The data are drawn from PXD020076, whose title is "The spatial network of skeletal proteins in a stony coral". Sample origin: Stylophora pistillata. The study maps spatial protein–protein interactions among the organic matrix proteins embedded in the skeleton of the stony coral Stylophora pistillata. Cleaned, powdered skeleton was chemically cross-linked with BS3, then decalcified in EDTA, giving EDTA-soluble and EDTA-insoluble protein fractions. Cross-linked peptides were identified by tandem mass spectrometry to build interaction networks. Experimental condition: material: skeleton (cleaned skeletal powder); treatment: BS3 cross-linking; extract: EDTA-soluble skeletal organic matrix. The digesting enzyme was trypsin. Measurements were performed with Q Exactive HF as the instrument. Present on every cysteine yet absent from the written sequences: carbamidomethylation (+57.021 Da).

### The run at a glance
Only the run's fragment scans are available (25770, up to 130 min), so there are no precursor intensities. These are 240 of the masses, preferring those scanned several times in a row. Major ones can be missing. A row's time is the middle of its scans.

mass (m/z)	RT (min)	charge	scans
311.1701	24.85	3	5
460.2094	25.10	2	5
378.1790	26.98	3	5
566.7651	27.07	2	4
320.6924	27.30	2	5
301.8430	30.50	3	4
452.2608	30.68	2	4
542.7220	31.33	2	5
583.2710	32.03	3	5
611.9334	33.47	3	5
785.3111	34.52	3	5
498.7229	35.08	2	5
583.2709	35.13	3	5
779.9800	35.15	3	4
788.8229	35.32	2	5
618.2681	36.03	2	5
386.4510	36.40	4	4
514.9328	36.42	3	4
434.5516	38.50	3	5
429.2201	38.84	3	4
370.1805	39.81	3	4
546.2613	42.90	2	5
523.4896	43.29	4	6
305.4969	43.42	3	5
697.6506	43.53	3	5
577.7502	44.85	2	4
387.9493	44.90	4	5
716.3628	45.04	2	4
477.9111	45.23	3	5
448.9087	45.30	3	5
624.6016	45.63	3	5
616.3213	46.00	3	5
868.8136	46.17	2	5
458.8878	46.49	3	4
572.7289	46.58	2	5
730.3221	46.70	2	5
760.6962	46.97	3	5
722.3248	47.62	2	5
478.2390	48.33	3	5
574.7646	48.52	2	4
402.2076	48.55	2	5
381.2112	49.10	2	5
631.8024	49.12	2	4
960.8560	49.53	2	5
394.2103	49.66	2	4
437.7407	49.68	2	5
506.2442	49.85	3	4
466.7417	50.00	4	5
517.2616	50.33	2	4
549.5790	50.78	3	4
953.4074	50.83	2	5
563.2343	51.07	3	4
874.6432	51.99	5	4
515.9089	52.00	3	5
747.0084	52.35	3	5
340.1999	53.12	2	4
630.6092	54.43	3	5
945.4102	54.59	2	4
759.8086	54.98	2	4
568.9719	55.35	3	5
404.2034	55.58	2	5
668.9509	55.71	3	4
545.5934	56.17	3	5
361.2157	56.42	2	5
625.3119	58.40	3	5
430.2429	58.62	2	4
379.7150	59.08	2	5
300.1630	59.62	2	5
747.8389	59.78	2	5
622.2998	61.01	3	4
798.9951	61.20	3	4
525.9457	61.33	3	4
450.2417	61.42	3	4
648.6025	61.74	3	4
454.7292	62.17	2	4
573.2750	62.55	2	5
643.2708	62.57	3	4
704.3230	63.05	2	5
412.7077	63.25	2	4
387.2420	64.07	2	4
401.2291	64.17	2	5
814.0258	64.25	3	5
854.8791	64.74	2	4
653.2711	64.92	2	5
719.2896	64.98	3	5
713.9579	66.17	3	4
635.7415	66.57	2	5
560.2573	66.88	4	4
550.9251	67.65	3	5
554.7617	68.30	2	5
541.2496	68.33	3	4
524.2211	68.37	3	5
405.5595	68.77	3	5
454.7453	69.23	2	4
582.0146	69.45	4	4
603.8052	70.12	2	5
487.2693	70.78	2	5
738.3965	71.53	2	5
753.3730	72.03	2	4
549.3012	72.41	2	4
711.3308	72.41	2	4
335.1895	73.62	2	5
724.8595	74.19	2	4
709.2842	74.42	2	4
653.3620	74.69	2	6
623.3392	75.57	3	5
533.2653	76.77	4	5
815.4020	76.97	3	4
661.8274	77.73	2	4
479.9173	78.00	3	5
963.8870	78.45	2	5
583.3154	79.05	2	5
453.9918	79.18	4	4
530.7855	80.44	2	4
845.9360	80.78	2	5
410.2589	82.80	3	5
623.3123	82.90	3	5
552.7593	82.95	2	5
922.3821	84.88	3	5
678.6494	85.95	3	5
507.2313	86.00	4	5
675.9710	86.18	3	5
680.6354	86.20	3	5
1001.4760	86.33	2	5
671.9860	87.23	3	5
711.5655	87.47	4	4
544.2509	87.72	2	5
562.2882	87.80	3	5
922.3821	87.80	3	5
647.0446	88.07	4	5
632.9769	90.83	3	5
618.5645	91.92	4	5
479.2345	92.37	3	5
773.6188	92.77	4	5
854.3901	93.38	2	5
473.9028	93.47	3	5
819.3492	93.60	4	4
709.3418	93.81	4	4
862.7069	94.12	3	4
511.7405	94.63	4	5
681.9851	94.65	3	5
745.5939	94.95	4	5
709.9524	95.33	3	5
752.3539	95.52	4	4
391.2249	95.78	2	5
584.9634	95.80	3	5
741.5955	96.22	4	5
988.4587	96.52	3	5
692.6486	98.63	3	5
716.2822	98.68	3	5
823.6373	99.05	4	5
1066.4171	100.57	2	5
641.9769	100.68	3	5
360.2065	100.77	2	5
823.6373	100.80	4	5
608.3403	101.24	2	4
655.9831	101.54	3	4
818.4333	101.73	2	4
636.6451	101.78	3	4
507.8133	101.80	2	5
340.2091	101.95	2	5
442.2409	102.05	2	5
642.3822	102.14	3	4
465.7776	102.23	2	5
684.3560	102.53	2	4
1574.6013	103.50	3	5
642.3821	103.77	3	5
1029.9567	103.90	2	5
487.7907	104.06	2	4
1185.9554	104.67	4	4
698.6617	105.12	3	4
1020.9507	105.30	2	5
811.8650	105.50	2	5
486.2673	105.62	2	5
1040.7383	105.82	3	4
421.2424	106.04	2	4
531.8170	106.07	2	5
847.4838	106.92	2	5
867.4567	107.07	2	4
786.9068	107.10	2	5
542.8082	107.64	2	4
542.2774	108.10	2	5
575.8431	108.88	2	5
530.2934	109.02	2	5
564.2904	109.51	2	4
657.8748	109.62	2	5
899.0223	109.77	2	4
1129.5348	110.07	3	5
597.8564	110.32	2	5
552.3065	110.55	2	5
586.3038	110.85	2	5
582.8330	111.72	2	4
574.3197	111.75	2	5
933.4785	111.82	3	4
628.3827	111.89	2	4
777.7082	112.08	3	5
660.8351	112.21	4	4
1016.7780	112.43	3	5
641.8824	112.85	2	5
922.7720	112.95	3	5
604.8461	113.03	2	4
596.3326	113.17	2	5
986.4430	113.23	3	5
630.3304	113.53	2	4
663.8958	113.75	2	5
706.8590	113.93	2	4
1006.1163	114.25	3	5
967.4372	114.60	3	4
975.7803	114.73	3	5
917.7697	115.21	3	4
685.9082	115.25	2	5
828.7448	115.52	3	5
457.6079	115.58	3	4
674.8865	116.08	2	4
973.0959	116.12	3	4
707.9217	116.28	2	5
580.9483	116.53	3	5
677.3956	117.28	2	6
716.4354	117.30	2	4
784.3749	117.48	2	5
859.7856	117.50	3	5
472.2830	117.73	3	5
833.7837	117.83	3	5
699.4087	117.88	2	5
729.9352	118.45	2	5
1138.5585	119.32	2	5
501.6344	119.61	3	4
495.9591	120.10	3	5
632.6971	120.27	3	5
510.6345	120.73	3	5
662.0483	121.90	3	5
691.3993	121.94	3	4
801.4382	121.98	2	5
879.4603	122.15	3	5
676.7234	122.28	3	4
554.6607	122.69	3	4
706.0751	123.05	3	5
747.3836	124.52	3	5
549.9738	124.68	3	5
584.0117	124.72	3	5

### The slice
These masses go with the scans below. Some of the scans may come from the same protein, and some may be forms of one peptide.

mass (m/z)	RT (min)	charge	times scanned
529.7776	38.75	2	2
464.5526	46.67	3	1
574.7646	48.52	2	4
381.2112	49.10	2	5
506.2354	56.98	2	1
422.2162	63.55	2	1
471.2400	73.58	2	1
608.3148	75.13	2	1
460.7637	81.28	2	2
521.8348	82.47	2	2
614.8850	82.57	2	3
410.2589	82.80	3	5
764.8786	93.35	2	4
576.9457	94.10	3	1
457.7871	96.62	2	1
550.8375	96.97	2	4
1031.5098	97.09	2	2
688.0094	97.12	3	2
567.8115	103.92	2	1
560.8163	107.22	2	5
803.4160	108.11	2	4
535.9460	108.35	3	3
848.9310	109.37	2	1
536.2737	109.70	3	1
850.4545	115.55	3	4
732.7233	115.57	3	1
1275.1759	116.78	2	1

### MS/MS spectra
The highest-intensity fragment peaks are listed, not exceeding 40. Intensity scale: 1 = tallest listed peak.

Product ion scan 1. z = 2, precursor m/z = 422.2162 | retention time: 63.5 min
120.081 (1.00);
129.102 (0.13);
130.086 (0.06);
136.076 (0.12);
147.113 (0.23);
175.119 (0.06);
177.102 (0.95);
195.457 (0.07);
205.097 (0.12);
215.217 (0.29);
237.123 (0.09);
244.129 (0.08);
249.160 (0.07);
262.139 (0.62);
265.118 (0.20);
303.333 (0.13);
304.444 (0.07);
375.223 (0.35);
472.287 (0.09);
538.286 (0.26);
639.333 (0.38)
Interpretation: GFTYIN[Deamidated]K (0.99)
Labelled peaks:
120.081: imm(F)
177.102: a2
262.139: y2
639.333: y5
375.223: y3
538.286: y4
147.113: y1
265.118: TY internal
129.102: y1-H2O
136.076: imm(Y)
205.097: b2
237.123: TY-CO internal
244.129: y2-H2O
130.086: y1-NH3

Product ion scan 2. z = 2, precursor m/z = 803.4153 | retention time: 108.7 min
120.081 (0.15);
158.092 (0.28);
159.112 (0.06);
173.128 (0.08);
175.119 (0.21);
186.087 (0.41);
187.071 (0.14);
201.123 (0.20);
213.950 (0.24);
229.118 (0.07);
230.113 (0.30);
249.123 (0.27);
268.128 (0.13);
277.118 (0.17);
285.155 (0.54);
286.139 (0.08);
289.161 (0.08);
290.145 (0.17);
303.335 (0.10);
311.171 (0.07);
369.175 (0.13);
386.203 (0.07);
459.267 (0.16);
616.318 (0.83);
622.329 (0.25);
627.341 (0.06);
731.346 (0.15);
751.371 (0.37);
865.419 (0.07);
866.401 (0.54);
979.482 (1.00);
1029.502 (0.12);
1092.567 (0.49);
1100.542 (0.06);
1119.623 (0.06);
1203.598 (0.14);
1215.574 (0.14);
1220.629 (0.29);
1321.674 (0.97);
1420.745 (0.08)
Interpretation: NAVTQIIDQYGIDR (0.99)
Labelled peaks:
979.482: y8
1321.674: y11
866.401: y7
285.155: b3
1092.567: y9
186.087: b2
751.371: y6
230.113: TQ internal
1220.629: y10
158.092: a2
175.119: y1
201.123: VT internal
290.145: y2
1203.598: b11
268.128: b3-NH3
369.175: b4-NH3
1420.745: y12
286.139: GID internal
173.128: VT-CO internal
229.118: ID internal
386.203: b4
627.341: b6

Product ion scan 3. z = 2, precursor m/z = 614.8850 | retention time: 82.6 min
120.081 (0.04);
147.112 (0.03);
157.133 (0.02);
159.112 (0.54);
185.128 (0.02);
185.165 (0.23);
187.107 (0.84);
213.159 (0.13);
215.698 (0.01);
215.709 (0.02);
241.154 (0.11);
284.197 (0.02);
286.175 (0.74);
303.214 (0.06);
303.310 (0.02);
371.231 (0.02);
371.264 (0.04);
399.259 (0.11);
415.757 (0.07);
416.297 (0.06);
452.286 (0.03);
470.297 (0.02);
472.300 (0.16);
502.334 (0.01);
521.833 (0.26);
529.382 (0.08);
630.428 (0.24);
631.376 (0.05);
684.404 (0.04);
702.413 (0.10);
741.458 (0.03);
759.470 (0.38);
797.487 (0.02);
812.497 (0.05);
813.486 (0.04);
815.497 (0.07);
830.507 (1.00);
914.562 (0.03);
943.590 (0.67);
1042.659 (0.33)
Interpretation: SVVIAETIIRK (0.99)
Labelled peaks:
830.507: y7
187.107: b2
286.175: b3
943.590: y8
159.112: a2
759.470: y6
1042.659: y9
521.833: y9++
630.428: y5
185.165: VI-CO internal
472.300: y8++
213.159: VI internal
399.259: b4
529.382: y4
415.757: y7++
303.214: y2
416.297: y3
812.497: y7-H2O
371.264: a4
452.286: b5-H2O
741.458: y6-H2O
147.112: y1
185.128: IA internal
371.231: y6-H2O++
284.197: VIA internal
470.297: b5
157.133: IA-CO internal

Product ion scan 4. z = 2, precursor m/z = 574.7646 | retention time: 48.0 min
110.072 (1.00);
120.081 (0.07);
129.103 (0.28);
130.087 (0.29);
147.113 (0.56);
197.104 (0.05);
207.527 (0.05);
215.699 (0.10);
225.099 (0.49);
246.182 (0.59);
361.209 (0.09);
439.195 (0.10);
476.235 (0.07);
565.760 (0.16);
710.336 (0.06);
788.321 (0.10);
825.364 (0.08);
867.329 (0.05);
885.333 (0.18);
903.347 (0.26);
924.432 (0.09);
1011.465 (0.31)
Interpretation: HSVDSFDDVK (0.99)
Labelled peaks:
110.072: imm(H)
246.182: y2
147.113: y1
225.099: b2
1011.465: y9
130.087: y1-NH3
129.103: y1-H2O
903.347: b8
885.333: b8-H2O
565.760: prec-H2O++
439.195: b4
788.321: b7
361.209: y3
924.432: y8
825.364: y7
120.081: imm(F)
476.235: y4
710.336: y6
197.104: a2

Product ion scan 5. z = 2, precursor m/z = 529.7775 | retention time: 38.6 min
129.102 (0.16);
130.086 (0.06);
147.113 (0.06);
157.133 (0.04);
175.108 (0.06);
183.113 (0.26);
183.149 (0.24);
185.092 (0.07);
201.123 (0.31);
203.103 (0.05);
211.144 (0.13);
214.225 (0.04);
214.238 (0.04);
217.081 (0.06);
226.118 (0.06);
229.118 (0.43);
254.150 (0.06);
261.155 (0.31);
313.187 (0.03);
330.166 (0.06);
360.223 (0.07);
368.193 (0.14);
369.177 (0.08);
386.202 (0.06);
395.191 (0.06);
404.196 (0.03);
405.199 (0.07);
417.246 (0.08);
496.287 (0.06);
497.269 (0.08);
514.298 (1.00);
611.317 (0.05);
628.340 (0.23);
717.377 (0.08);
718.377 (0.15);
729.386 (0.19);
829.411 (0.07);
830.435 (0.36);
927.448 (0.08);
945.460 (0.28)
Interpretation: LN[Deamidated]TTNPGVNK (0.99)
Labelled peaks:
514.298: y5
229.118: b2
830.435: y8
201.123: a2
261.155: y2
945.460: y9
628.340: y6
729.386: y7
129.102: y1-H2O
368.193: NPGV internal
927.448: y9-H2O
417.246: y4
497.269: y5-NH3
185.092: TT-H2O internal
360.223: y3
217.081: N[Deamidated]T internal
130.086: y1-NH3
147.113: y1
175.108: TT-CO internal
254.150: PGV internal
330.166: b3
611.317: y6-NH3
203.103: TT internal

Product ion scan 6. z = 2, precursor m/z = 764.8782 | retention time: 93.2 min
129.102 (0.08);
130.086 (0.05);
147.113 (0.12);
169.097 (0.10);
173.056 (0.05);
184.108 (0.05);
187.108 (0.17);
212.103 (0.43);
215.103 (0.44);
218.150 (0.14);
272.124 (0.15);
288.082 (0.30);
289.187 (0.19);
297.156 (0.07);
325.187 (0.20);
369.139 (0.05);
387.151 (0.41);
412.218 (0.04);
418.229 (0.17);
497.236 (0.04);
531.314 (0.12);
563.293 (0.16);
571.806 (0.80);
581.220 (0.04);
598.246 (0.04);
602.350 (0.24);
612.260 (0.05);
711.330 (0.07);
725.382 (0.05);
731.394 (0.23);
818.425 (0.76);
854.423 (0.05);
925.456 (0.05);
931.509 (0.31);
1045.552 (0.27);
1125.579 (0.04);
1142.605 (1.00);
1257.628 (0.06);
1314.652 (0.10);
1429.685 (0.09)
Interpretation: VDGDPNLSAALEEAK (0.99)
Labelled peaks:
1142.605: y11
571.806: y11++
818.425: y8
215.103: b2
212.103: PN internal
387.151: b4
931.509: y9
288.082: DGD internal
1045.552: y10
731.394: y7
325.187: PNL internal
187.108: a2
563.293: y11-NH3++
272.124: b3
218.150: y2
147.113: y1
1314.652: y13
1429.685: y14
129.102: y1-H2O
711.330: b7
1257.628: y12
369.139: b4-H2O
184.108: PN-CO internal
173.056: DG internal
130.086: y1-NH3
1125.579: y11-NH3
598.246: b6
581.220: b6-NH3
412.218: PNLS internal

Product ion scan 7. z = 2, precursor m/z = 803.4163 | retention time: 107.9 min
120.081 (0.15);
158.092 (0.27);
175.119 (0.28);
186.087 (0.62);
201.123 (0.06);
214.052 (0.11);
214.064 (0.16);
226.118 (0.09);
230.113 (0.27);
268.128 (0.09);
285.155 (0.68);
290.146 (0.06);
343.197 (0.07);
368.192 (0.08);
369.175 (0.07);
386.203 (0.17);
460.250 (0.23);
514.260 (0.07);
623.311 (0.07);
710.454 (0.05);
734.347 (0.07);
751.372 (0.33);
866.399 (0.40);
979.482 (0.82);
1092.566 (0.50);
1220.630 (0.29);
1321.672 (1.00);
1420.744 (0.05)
Same precursor as scan 2. Shared peaks include scan 2's y2, y6, y7, y8, y9, y10, y11 and y12.
Interpretation: NAVTQIIDQYGIDR (0.99)
Labelled peaks:
1321.672: y11
979.482: y8
285.155: b3
186.087: b2
1092.566: y9
866.399: y7
751.372: y6
1220.630: y10
175.119: y1
158.092: a2
230.113: TQ internal
460.250: y4
386.203: b4
268.128: b3-NH3
368.192: b4-H2O
734.347: y6-NH3
369.175: b4-NH3
343.197: TQI internal
514.260: b5
623.311: y5
201.123: VT internal
290.146: y2
1420.744: y12

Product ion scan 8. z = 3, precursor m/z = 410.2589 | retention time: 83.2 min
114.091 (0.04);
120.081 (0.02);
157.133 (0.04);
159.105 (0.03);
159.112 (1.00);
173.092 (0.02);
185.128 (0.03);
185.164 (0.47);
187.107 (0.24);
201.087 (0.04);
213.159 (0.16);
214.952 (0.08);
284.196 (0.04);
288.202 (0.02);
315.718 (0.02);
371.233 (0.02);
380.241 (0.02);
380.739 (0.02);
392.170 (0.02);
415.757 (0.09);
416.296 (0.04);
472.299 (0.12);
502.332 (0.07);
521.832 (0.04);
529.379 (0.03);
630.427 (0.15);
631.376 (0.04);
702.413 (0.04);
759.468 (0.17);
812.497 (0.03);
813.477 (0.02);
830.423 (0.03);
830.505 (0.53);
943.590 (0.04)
Same neutral mass as scan 3, at another charge. The peaks in common include scan 3's y4, y5, y6, y7, y7++, y8, y8++ and y9++.
Interpretation: SVVIAETIIRK (0.99)
Labelled peaks:
159.112: a2
830.505: y7
185.164: VI-CO internal
187.107: b2
759.468: y6
213.159: VI internal
630.427: y5
472.299: y8++
415.757: y7++
416.296: y3
201.087: AE internal
284.196: VIA internal
521.832: y9++
157.133: IA-CO internal
943.590: y8
812.497: y7-H2O
529.379: y4
185.128: IA internal
371.233: y6-H2O++
173.092: AE-CO internal
315.718: y5++
380.241: y6++

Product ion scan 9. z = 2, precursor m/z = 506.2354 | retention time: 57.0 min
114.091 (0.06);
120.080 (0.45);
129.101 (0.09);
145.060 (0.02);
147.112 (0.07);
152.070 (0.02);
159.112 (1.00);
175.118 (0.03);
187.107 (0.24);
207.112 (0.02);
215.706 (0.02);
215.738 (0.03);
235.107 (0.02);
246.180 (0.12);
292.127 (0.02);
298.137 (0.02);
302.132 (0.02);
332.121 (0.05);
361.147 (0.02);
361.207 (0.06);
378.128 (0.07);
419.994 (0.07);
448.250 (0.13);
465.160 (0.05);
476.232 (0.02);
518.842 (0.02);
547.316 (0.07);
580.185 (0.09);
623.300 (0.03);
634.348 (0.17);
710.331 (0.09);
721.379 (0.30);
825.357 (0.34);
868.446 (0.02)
Against scan 4, the neutral mass is about 137.06 Da lighter. The peaks in common include that scan's y1, y2, y3, y4, y6 and y7. Moved by the same mass: that scan's b4 to 302.132 (b3 here).
Interpretation: SVDSFDDVK (0.99)
Labelled peaks:
159.112: a2
120.080: imm(F)
825.357: y7
187.107: b2
246.180: y2
129.101: y1-H2O
710.331: y6
378.128: FDD internal
147.112: y1
361.207: y3
465.160: DSFD internal
623.300: y5
476.232: y4
235.107: SF internal
302.132: b3
207.112: SF-CO internal

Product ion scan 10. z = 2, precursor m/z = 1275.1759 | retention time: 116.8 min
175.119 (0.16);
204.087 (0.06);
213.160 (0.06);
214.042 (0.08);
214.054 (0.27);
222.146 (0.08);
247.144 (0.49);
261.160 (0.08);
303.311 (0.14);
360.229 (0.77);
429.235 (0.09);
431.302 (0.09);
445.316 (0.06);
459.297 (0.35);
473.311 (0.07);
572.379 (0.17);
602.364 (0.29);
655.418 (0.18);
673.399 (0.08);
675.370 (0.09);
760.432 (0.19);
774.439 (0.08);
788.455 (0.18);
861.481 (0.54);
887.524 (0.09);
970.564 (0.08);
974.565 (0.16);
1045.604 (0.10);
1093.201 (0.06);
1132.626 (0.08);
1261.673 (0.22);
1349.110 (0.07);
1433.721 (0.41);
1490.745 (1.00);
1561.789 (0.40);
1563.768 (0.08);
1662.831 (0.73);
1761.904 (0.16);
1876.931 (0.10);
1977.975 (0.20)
Interpretation: VFIVLTDVTAGGN[Deamidated]ESAITSAGASLVR (0.98)
Labelled peaks:
1490.745: y16
360.229: b3
1662.831: y18
861.481: y9
247.144: b2
1433.721: y15
1561.789: y17
459.297: b4
602.364: y6
1261.673: y13
1977.975: y21
760.432: y8
655.418: b6-H2O
788.455: b7
572.379: b5
1761.904: y19
974.565: y10
175.119: y1
1045.604: y11
429.235: VLTD internal
887.524: b8
431.302: a4
261.160: FI internal
1132.626: y12
673.399: y7
970.564: b9-H2O
473.311: FIVL internal
213.160: IV internal

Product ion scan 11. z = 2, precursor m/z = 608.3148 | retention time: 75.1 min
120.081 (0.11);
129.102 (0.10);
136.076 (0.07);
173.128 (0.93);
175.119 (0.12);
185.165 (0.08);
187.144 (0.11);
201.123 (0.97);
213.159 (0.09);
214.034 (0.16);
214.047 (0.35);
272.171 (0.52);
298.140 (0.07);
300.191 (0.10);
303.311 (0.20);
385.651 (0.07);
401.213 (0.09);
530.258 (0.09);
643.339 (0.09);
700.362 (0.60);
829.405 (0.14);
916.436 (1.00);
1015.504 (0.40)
Interpretation: SLVSEGLQ[Deamidated]EPR (0.99)
Labelled peaks:
916.436: y8
201.123: b2
173.128: a2
700.362: y6
272.171: y2
1015.504: y9
829.405: y7
175.119: y1
300.191: b3
530.258: y4
401.213: y3
213.159: LV internal
643.339: y5
185.165: LV-CO internal

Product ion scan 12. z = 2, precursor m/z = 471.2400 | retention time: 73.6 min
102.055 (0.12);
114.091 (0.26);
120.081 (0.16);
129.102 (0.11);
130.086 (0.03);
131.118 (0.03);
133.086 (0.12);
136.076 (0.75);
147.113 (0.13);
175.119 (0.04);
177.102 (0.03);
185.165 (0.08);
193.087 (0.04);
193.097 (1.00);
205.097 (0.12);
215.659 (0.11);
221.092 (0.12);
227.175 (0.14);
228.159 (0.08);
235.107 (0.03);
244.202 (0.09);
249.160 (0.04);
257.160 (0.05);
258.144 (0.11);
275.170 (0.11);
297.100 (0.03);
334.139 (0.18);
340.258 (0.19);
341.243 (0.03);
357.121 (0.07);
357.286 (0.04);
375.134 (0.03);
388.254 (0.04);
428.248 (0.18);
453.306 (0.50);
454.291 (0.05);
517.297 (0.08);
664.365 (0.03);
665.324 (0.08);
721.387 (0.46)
Interpretation: GYGFEIQK (0.99)
Labelled peaks:
193.097: a2
136.076: imm(Y)
721.387: y6
334.139: GFE internal
120.081: imm(F)
147.113: y1
221.092: b2
102.055: imm(E)
205.097: GF internal
258.144: y2-NH3
275.170: y2
129.102: y1-H2O
517.297: y4
257.160: y2-H2O
388.254: y3
177.102: GF-CO internal
664.365: y5
130.086: y1-NH3

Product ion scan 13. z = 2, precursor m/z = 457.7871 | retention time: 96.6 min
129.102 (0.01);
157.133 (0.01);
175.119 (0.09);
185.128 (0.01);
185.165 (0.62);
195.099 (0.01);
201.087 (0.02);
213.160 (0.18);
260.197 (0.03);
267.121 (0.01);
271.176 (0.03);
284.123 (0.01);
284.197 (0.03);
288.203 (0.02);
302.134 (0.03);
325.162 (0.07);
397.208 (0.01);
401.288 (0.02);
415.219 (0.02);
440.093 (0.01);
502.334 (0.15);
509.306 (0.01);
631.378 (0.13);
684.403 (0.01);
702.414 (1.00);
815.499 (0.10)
Interpretation: VIAETIIR (0.99)
Labelled peaks:
702.414: y6
185.165: a2
213.160: b2
502.334: y4
631.378: y5
815.499: y7
175.119: y1
271.176: y2-NH3
302.134: AET internal
284.197: b3
415.219: IAET internal
401.288: y3
288.203: y2
201.087: AE internal
284.123: AET-H2O internal
185.128: IA internal
684.403: y6-H2O
157.133: IA-CO internal

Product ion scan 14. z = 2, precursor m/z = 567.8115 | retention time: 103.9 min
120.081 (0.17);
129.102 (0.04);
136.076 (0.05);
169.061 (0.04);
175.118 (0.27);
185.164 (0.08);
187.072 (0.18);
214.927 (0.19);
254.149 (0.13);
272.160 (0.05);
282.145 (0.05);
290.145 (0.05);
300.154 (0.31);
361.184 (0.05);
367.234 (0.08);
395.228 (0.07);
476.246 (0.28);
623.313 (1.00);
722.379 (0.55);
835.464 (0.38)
Interpretation: EGILVFSVN[Deamidated]R (0.99)
Labelled peaks:
623.313: y5
722.379: y6
835.464: y7
300.154: b3
476.246: y4
175.118: y1
187.072: b2
120.081: imm(F)
395.228: b4-H2O
272.160: a3
290.145: y2
282.145: b3-H2O
169.061: b2-H2O

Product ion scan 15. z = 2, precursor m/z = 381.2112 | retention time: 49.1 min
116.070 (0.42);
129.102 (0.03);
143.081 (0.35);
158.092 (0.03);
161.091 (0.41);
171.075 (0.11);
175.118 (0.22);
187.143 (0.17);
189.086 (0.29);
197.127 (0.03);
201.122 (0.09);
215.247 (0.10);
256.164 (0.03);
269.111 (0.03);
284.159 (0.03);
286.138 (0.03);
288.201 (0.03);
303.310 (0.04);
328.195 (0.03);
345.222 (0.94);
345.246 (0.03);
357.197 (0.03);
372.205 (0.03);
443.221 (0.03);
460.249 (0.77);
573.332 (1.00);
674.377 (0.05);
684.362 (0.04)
Interpretation: STLDGIR (0.65); STIDGLR (0.30)
Labelled peaks (top candidate):
573.332: y5
345.222: y3
460.249: y4
161.091: a2
189.086: b2
175.118: y1
171.075: b2-H2O
674.377: y6
284.159: b3-H2O
443.221: y4-NH3
372.205: prec-H2O++
328.195: y3-NH3
286.138: LDG internal
158.092: y1-NH3
288.201: y2

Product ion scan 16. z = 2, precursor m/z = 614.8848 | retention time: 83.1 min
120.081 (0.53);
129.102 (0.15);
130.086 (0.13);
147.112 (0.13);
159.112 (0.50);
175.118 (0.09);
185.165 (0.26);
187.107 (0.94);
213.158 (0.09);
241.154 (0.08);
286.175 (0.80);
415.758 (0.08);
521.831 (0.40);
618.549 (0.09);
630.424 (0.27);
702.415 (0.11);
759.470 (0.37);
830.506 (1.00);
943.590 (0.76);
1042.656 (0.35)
The same neutral mass as scan 8, at another charge and at about the same time. Recurring here: that scan's b2, y5, y6, y7, y7++, y8 and y9++.
Interpretation: SVVIAETIIRK (0.99)
Labelled peaks:
830.506: y7
187.107: b2
286.175: b3
943.590: y8
159.112: a2
521.831: y9++
759.470: y6
1042.656: y9
630.424: y5
185.165: VI-CO internal
129.102: y1-H2O
130.086: y1-NH3
147.112: y1
213.158: VI internal
415.758: y7++

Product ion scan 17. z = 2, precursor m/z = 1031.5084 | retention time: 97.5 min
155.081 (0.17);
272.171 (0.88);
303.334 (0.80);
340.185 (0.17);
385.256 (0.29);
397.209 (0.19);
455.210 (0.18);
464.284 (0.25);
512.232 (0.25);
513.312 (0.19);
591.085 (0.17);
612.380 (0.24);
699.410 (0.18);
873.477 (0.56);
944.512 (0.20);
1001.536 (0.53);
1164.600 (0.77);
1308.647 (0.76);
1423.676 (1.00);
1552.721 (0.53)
Interpretation: EIGPLEDGSYGASSSVQLPR (0.99)
Labelled peaks:
1423.676: y14
272.171: y2
1164.600: y11
1308.647: y13
873.477: y8
1001.536: y10
1552.721: y15
385.256: y3
512.232: PLEDG internal
612.380: y5
944.512: y9
513.312: y4
397.209: b4
455.210: PLED internal
699.410: y6
340.185: PLE internal
155.081: GP internal

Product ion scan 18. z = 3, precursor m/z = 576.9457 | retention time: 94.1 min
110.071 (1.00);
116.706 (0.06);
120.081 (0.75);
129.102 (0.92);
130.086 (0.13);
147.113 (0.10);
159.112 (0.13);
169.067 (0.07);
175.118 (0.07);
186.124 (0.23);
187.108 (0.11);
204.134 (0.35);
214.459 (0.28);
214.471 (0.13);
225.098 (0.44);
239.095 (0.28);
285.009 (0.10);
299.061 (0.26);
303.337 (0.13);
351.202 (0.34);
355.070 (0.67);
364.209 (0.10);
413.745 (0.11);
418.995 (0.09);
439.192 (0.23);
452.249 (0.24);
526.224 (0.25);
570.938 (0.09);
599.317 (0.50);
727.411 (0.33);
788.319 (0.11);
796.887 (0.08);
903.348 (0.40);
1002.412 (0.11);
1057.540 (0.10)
Relative to scan 4, this peptide measures about 580.30 Da heavier. The peaks in common include scan 4's b2, b4, b7, b8 and y1.
Interpretation: HSVDSFDDVKFTFGK (0.99)
Labelled peaks:
110.071: imm(H)
129.102: y1-H2O
120.081: imm(F)
599.317: y5
225.098: b2
903.348: b8
204.134: y2
351.202: y3
727.411: y6
526.224: b5
452.249: y4
186.124: y2-H2O
439.192: b4
130.086: y1-NH3
187.108: y2-NH3
413.745: y7++
788.319: b7
1002.412: b9
147.113: y1
364.209: y6++
570.938: prec-H2O+++

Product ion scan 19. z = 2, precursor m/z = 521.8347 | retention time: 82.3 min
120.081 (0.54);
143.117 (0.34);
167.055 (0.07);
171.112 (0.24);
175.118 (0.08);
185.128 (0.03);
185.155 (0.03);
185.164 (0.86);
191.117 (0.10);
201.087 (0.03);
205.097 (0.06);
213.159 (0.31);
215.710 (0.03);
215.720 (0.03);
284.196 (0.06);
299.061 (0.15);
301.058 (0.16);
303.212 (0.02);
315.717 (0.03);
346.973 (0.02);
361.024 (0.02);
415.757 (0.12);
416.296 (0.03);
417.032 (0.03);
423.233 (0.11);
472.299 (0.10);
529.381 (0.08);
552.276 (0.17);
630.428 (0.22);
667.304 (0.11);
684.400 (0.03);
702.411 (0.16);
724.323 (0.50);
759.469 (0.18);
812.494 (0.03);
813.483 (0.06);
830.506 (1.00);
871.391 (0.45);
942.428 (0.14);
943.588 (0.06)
Compared with scan 13, the neutral mass is about 128.10 Da heavier. Recurring here: scan 13's b2 and b3. Shifted by that mass: scan 13's y1 to 303.212 (y2 here), y2 to 416.296 (y3 here), y3 to 529.381 (y4 here), y4 to 630.428 (y5 here), y5 to 759.469 (y6 here).
Interpretation: VIAETIIRK (0.99)
Labelled peaks:
830.506: y7
185.164: a2
213.159: b2
630.428: y5
759.469: y6
415.757: y7++
472.299: y8++
529.381: y4
284.196: b3
943.588: y8
813.483: y7-NH3
201.087: AE internal
185.128: IA internal
315.717: y5++
812.494: y7-H2O
416.296: y3
303.212: y2

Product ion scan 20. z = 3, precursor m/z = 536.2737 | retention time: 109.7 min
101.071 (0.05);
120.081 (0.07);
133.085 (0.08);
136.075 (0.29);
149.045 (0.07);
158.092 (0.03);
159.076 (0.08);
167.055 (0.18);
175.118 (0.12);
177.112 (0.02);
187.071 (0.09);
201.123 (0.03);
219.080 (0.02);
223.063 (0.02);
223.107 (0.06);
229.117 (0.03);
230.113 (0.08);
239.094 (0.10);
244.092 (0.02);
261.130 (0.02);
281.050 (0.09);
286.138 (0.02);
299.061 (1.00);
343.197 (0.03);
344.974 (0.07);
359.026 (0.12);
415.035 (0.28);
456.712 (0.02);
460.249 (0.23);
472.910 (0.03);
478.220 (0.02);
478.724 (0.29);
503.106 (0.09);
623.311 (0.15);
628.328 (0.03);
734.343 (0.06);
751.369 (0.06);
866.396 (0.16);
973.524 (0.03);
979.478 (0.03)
Relative to scan 7, the neutral mass is about 0.98 Da heavier. Recurring here: scan 7's y1, y4, y5, y6, y7 and y8. Moved by the same mass: that scan's b2 to 187.071, b3 to 286.138.
Interpretation: N[Deamidated]AVTQIIDQYGIDR (0.98)
Labelled peaks:
136.075: imm(Y)
460.249: y4
866.396: y7
623.311: y5
175.118: y1
187.071: b2
159.076: a2
734.343: y6-NH3
751.369: y6
101.071: imm(Q)
979.478: y8
343.197: TQI internal
158.092: y1-NH3
628.328: b6
286.138: b3

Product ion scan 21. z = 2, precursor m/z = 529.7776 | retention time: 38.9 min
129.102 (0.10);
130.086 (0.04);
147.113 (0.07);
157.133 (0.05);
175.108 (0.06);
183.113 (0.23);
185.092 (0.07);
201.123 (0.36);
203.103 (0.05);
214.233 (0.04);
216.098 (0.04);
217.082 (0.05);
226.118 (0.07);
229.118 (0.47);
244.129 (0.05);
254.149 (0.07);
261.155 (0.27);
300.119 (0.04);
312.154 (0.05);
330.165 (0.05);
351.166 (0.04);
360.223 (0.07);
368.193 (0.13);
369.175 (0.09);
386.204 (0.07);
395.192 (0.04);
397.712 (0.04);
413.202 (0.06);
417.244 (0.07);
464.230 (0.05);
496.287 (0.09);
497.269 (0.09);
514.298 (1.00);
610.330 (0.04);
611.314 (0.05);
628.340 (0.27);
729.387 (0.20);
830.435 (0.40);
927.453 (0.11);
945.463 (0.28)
Same precursor as scan 5 and at about the same time. Recurring here: that scan's y2, y3, y4, y5, y6, y7, y8 and y9.
Interpretation: LN[Deamidated]TTNPGVNK (0.99)
Labelled peaks:
514.298: y5
229.118: b2
830.435: y8
201.123: a2
945.463: y9
261.155: y2
628.340: y6
729.387: y7
368.193: NPGV internal
927.453: y9-H2O
129.102: y1-H2O
497.269: y5-NH3
254.149: PGV internal
417.244: y4
185.092: TT-H2O internal
360.223: y3
147.113: y1
175.108: TT-CO internal
413.202: b4-H2O
464.230: y9-H2O++
244.129: y2-NH3
217.082: N[Deamidated]T internal
611.314: y6-NH3
203.103: TT internal
330.165: b3
312.154: b3-H2O
130.086: y1-NH3
216.098: TN internal

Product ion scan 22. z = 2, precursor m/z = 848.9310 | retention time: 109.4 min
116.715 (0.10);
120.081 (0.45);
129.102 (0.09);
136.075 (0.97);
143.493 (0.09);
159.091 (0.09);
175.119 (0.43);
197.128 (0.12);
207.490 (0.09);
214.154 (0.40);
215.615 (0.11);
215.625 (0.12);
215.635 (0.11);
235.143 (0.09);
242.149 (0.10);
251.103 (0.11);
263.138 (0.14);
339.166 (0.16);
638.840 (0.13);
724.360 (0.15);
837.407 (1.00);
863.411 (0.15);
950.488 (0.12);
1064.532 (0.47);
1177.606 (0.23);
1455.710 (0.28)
Interpretation: QIDYLNIPTFTTDR (0.90)
Labelled peaks:
837.407: y7
136.075: imm(Y)
1064.532: y9
120.081: imm(F)
175.119: y1
214.154: a2
1455.710: y12
1177.606: y10
339.166: b3-H2O
950.488: y8
242.149: b2

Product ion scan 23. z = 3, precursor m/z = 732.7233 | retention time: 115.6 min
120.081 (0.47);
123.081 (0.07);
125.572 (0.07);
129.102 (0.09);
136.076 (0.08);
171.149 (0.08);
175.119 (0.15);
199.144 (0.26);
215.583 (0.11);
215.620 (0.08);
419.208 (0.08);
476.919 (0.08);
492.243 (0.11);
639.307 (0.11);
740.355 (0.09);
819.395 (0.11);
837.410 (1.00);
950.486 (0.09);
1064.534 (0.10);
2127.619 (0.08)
Relative to scan 22, the neutral mass is about 499.30 Da heavier. Recurring here: that scan's y1, y7, y8 and y9.
Interpretation: VVTVTQIDYLNIPTFTTDR (0.90)
Labelled peaks:
837.410: y7
120.081: imm(F)
199.144: b2
175.119: y1
819.395: y7-H2O
639.307: y5
492.243: y4
1064.534: y9
740.355: y6
950.486: y8
171.149: a2
419.208: y7++
136.076: imm(Y)

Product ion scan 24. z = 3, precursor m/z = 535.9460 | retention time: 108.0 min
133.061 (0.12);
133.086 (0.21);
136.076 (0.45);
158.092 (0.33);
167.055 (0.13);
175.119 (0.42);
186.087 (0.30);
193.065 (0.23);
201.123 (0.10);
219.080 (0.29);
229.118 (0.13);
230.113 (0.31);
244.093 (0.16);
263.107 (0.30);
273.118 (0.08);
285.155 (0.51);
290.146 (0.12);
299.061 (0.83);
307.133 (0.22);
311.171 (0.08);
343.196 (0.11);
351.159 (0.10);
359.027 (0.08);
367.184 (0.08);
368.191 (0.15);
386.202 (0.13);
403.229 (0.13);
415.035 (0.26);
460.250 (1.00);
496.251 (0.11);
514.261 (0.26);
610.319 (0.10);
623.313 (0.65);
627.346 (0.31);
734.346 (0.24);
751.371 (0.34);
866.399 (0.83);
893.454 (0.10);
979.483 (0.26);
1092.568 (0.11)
The same neutral mass as scan 2, at another charge. The peaks in common include scan 2's b4, b6, y1, y2, y6, y7, y8 and y9.
Interpretation: NAVTQIIDQYGIDR (0.99)
Labelled peaks:
460.250: y4
866.399: y7
623.313: y5
285.155: b3
136.076: imm(Y)
175.119: y1
751.371: y6
158.092: a2
627.346: b6
230.113: TQ internal
186.087: b2
979.483: y8
514.261: b5
734.346: y6-NH3
244.093: DQ internal
368.191: b4-H2O
229.118: ID internal
403.229: y3
386.202: b4
290.146: y2
496.251: b5-H2O
1092.568: y9
343.196: TQI internal
610.319: b6-NH3
201.123: VT internal
273.118: y2-NH3
367.184: y6-H2O++

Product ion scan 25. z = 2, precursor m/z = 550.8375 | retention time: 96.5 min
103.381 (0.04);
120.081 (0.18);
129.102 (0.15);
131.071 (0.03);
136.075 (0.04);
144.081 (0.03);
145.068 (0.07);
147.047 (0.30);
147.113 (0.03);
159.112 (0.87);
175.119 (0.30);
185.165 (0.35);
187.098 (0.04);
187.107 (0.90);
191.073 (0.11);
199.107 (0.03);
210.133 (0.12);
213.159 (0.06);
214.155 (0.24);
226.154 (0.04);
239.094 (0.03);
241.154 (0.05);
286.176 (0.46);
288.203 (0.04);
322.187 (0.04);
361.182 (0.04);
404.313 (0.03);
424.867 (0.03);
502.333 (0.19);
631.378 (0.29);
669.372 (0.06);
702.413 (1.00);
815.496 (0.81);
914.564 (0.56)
Relative to scan 8, this peptide measures about 128.09 Da lighter. Recurring here: that scan's b2. Moved by the same mass: scan 8's y3 to 288.203 (y2 here), y5 to 502.333 (y4 here), y6 to 631.378 (y5 here), y7 to 702.413 (y6 here), y8 to 815.496 (y7 here).
Interpretation: SVVIAETIIR (0.99)
Labelled peaks:
702.413: y6
187.107: b2
159.112: a2
815.496: y7
914.564: y8
286.176: b3
185.165: VI-CO internal
175.119: y1
631.378: y5
502.333: y4
213.159: VI internal
288.203: y2

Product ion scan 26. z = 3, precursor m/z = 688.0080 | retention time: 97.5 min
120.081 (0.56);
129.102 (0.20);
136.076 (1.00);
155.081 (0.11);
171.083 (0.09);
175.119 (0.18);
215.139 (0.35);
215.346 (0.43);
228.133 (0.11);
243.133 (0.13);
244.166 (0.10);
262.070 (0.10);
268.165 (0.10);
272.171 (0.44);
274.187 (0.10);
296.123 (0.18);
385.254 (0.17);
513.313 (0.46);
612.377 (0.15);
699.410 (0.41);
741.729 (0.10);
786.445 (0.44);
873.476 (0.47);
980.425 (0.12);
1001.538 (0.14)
The same neutral mass as scan 17, in a different charge state and at about the same time. Recurring here: that scan's y2, y3, y4, y5, y6, y8 and y10.
Interpretation: EIGPLEDGSYGASSSVQLPR (0.99)
Labelled peaks:
136.076: imm(Y)
873.476: y8
513.313: y4
272.171: y2
786.445: y7
699.410: y6
215.139: a2
175.119: y1
385.254: y3
612.377: y5
1001.538: y10
243.133: b2
155.081: GP internal
228.133: VQ internal
268.165: IGP internal

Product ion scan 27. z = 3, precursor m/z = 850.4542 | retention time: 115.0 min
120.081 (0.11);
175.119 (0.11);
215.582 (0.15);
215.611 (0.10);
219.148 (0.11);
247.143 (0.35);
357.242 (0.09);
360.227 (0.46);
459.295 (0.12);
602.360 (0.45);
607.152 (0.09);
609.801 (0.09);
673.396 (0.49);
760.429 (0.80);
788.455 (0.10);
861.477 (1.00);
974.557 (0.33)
The same neutral mass as scan 10, at another charge, but 2 min earlier. The peaks in common include scan 10's b4, b7, y1, y6, y7, y8, y9 and y10.
Interpretation: VFIVLTDVTAGGN[Deamidated]ESAITSAGASLVR (0.90)
Labelled peaks:
861.477: y9
760.429: y8
673.396: y7
360.227: b3
602.360: y6
247.143: b2
974.557: y10
459.295: b4
120.081: imm(F)
219.148: a2
175.119: y1
788.455: b7

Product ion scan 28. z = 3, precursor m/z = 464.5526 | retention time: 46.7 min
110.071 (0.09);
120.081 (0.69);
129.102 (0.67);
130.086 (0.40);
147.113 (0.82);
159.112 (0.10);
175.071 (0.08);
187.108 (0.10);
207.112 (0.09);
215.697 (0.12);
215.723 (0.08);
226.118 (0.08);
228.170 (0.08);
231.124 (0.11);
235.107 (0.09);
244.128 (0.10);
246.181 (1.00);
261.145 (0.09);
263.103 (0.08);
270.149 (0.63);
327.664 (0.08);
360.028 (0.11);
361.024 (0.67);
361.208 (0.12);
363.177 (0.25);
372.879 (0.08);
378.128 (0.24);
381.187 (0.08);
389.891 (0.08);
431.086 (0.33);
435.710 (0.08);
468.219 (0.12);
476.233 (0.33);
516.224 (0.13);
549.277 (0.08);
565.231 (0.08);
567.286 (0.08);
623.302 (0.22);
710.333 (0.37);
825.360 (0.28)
Compared with scan 4, the neutral mass is about 243.12 Da heavier. Recurring here: scan 4's y1, y2, y3, y4, y6 and y7. Moved by the same mass: that scan's b2 to 468.219 (b4 here).
Interpretation: DKHSVDSFDDVK (0.99)
Labelled peaks:
246.181: y2
147.113: y1
120.081: imm(F)
129.102: y1-H2O
130.086: y1-NH3
710.333: y6
476.233: y4
825.360: y7
363.177: b3-H2O
378.128: FDD internal
623.302: y5
516.224: b9++
468.219: b4
361.208: y3
187.108: SV internal
159.112: SV-CO internal
244.128: b2
110.071: imm(H)
207.112: SF-CO internal
235.107: SF internal
226.118: b2-H2O
381.187: b3
549.277: b5-H2O
228.170: y2-H2O
567.286: b5
263.103: FD internal

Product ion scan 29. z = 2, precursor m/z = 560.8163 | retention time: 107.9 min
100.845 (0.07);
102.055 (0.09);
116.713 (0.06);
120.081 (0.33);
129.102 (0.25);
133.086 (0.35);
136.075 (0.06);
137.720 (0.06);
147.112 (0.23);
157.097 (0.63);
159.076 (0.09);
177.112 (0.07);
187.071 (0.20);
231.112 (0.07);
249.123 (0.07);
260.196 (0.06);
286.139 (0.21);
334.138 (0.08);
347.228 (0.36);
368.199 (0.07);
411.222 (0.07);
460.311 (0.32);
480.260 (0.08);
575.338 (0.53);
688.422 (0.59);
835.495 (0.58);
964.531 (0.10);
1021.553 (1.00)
Interpretation: VGEFLDLSLK (0.99)
Labelled peaks:
1021.553: y9
157.097: b2
688.422: y6
835.495: y7
575.338: y5
347.228: y3
120.081: imm(F)
460.311: y4
129.102: a2
147.112: y1
286.139: b3
187.071: GE internal
964.531: y8
102.055: imm(E)
159.076: GE-CO internal
334.138: GEF internal
260.196: y2

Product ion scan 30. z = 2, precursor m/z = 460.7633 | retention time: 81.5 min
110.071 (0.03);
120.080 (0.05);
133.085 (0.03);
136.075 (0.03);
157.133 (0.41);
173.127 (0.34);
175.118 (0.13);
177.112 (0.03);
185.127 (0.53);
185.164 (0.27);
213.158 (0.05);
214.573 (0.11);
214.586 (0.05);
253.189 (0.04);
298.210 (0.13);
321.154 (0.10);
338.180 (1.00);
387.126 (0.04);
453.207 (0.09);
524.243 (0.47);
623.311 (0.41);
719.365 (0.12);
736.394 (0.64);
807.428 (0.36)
Interpretation: LALVADYR (0.99)
Labelled peaks:
338.180: y2
736.394: y6
185.127: b2
524.243: y4
157.133: a2
623.311: y5
807.428: y7
185.164: LV-CO internal
298.210: b3
175.118: y1
719.365: y6-NH3
321.154: y2-NH3
453.207: y3
213.158: LV internal
136.075: imm(Y)

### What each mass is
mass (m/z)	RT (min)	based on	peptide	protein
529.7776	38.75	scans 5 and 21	LN[Deamidated]TTNPGVNK	HMCN1
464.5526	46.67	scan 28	DKHSVDSFDDVK	Uncharacterized protein (A0A2B4SRX6)
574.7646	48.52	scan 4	HSVDSFDDVK	Uncharacterized protein (A0A2B4SRX6)
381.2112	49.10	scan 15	STLDGIR (I or L uncertain)	Uncharacterized protein (A0A2B4SRX6)
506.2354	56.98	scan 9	SVDSFDDVK	Uncharacterized protein (A0A2B4SRX6)
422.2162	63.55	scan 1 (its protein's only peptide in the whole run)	GFTYIN[Deamidated]K	COL6A3 (rests on one peptide)
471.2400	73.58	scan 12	GYGFEIQK	Tace
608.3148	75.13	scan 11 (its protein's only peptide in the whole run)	SLVSEGLQ[Deamidated]EPR	Lrp1 (rests on one peptide)
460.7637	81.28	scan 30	LALVADYR	Tace
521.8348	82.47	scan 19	VIAETIIRK	HMCN1
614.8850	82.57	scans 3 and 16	SVVIAETIIRK	HMCN1
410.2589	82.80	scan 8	SVVIAETIIRK	HMCN1
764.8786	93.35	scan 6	VDGDPNLSAALEEAK	HMCN1
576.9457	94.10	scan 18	HSVDSFDDVKFTFGK	Uncharacterized protein (A0A2B4SRX6)
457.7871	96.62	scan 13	VIAETIIR	HMCN1
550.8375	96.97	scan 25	SVVIAETIIR	HMCN1
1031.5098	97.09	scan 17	EIGPLEDGSYGASSSVQLPR	HMCN1
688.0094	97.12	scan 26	EIGPLEDGSYGASSSVQLPR	HMCN1
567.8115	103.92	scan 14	EGILVFSVN[Deamidated]R	HMCN1
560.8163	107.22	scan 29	VGEFLDLSLK	Uncharacterized protein (A0A2B4SRX6)
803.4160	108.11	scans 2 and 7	NAVTQIIDQYGIDR	HMCN1
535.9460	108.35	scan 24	NAVTQIIDQYGIDR	HMCN1
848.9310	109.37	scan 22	QIDYLNIPTFTTDR	HMCN1
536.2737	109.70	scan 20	N[Deamidated]AVTQIIDQYGIDR	HMCN1
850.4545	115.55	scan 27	VFIVLTDVTAGGN[Deamidated]ESAITSAGASLVR	HMCN1
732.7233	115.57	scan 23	VVTVTQIDYLNIPTFTTDR	HMCN1
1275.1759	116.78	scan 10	VFIVLTDVTAGGN[Deamidated]ESAITSAGASLVR	HMCN1

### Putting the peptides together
- Scans 2, 3, 5, 6, 7, 8, 10, 13, 14, 16, 17, 19, 20, 21, 22, 23, 24, 25, 26 and 27: 12 peptides of Hemicentin-1 (HMCN1, A0A2B4SKM3). These scans cover residues 745-780, 787-816, 847-860, 898-912, 1065-1084 and 1088-1097 of its 1532 residues.
- Scans 4, 9, 15, 18, 28 and 29: 6 peptides of Uncharacterized protein (AWC38_SpisGene3547, A0A2B4SRX6). These scans cover residues 161-177, 182-188 and 258-267 of its 407 residues.
- Scans 12 and 30: 2 peptides of ADAM 17-like protease (Tace, A0A2B4SEW7). These scans cover residues 221-228 and 267-274 of its 752 residues.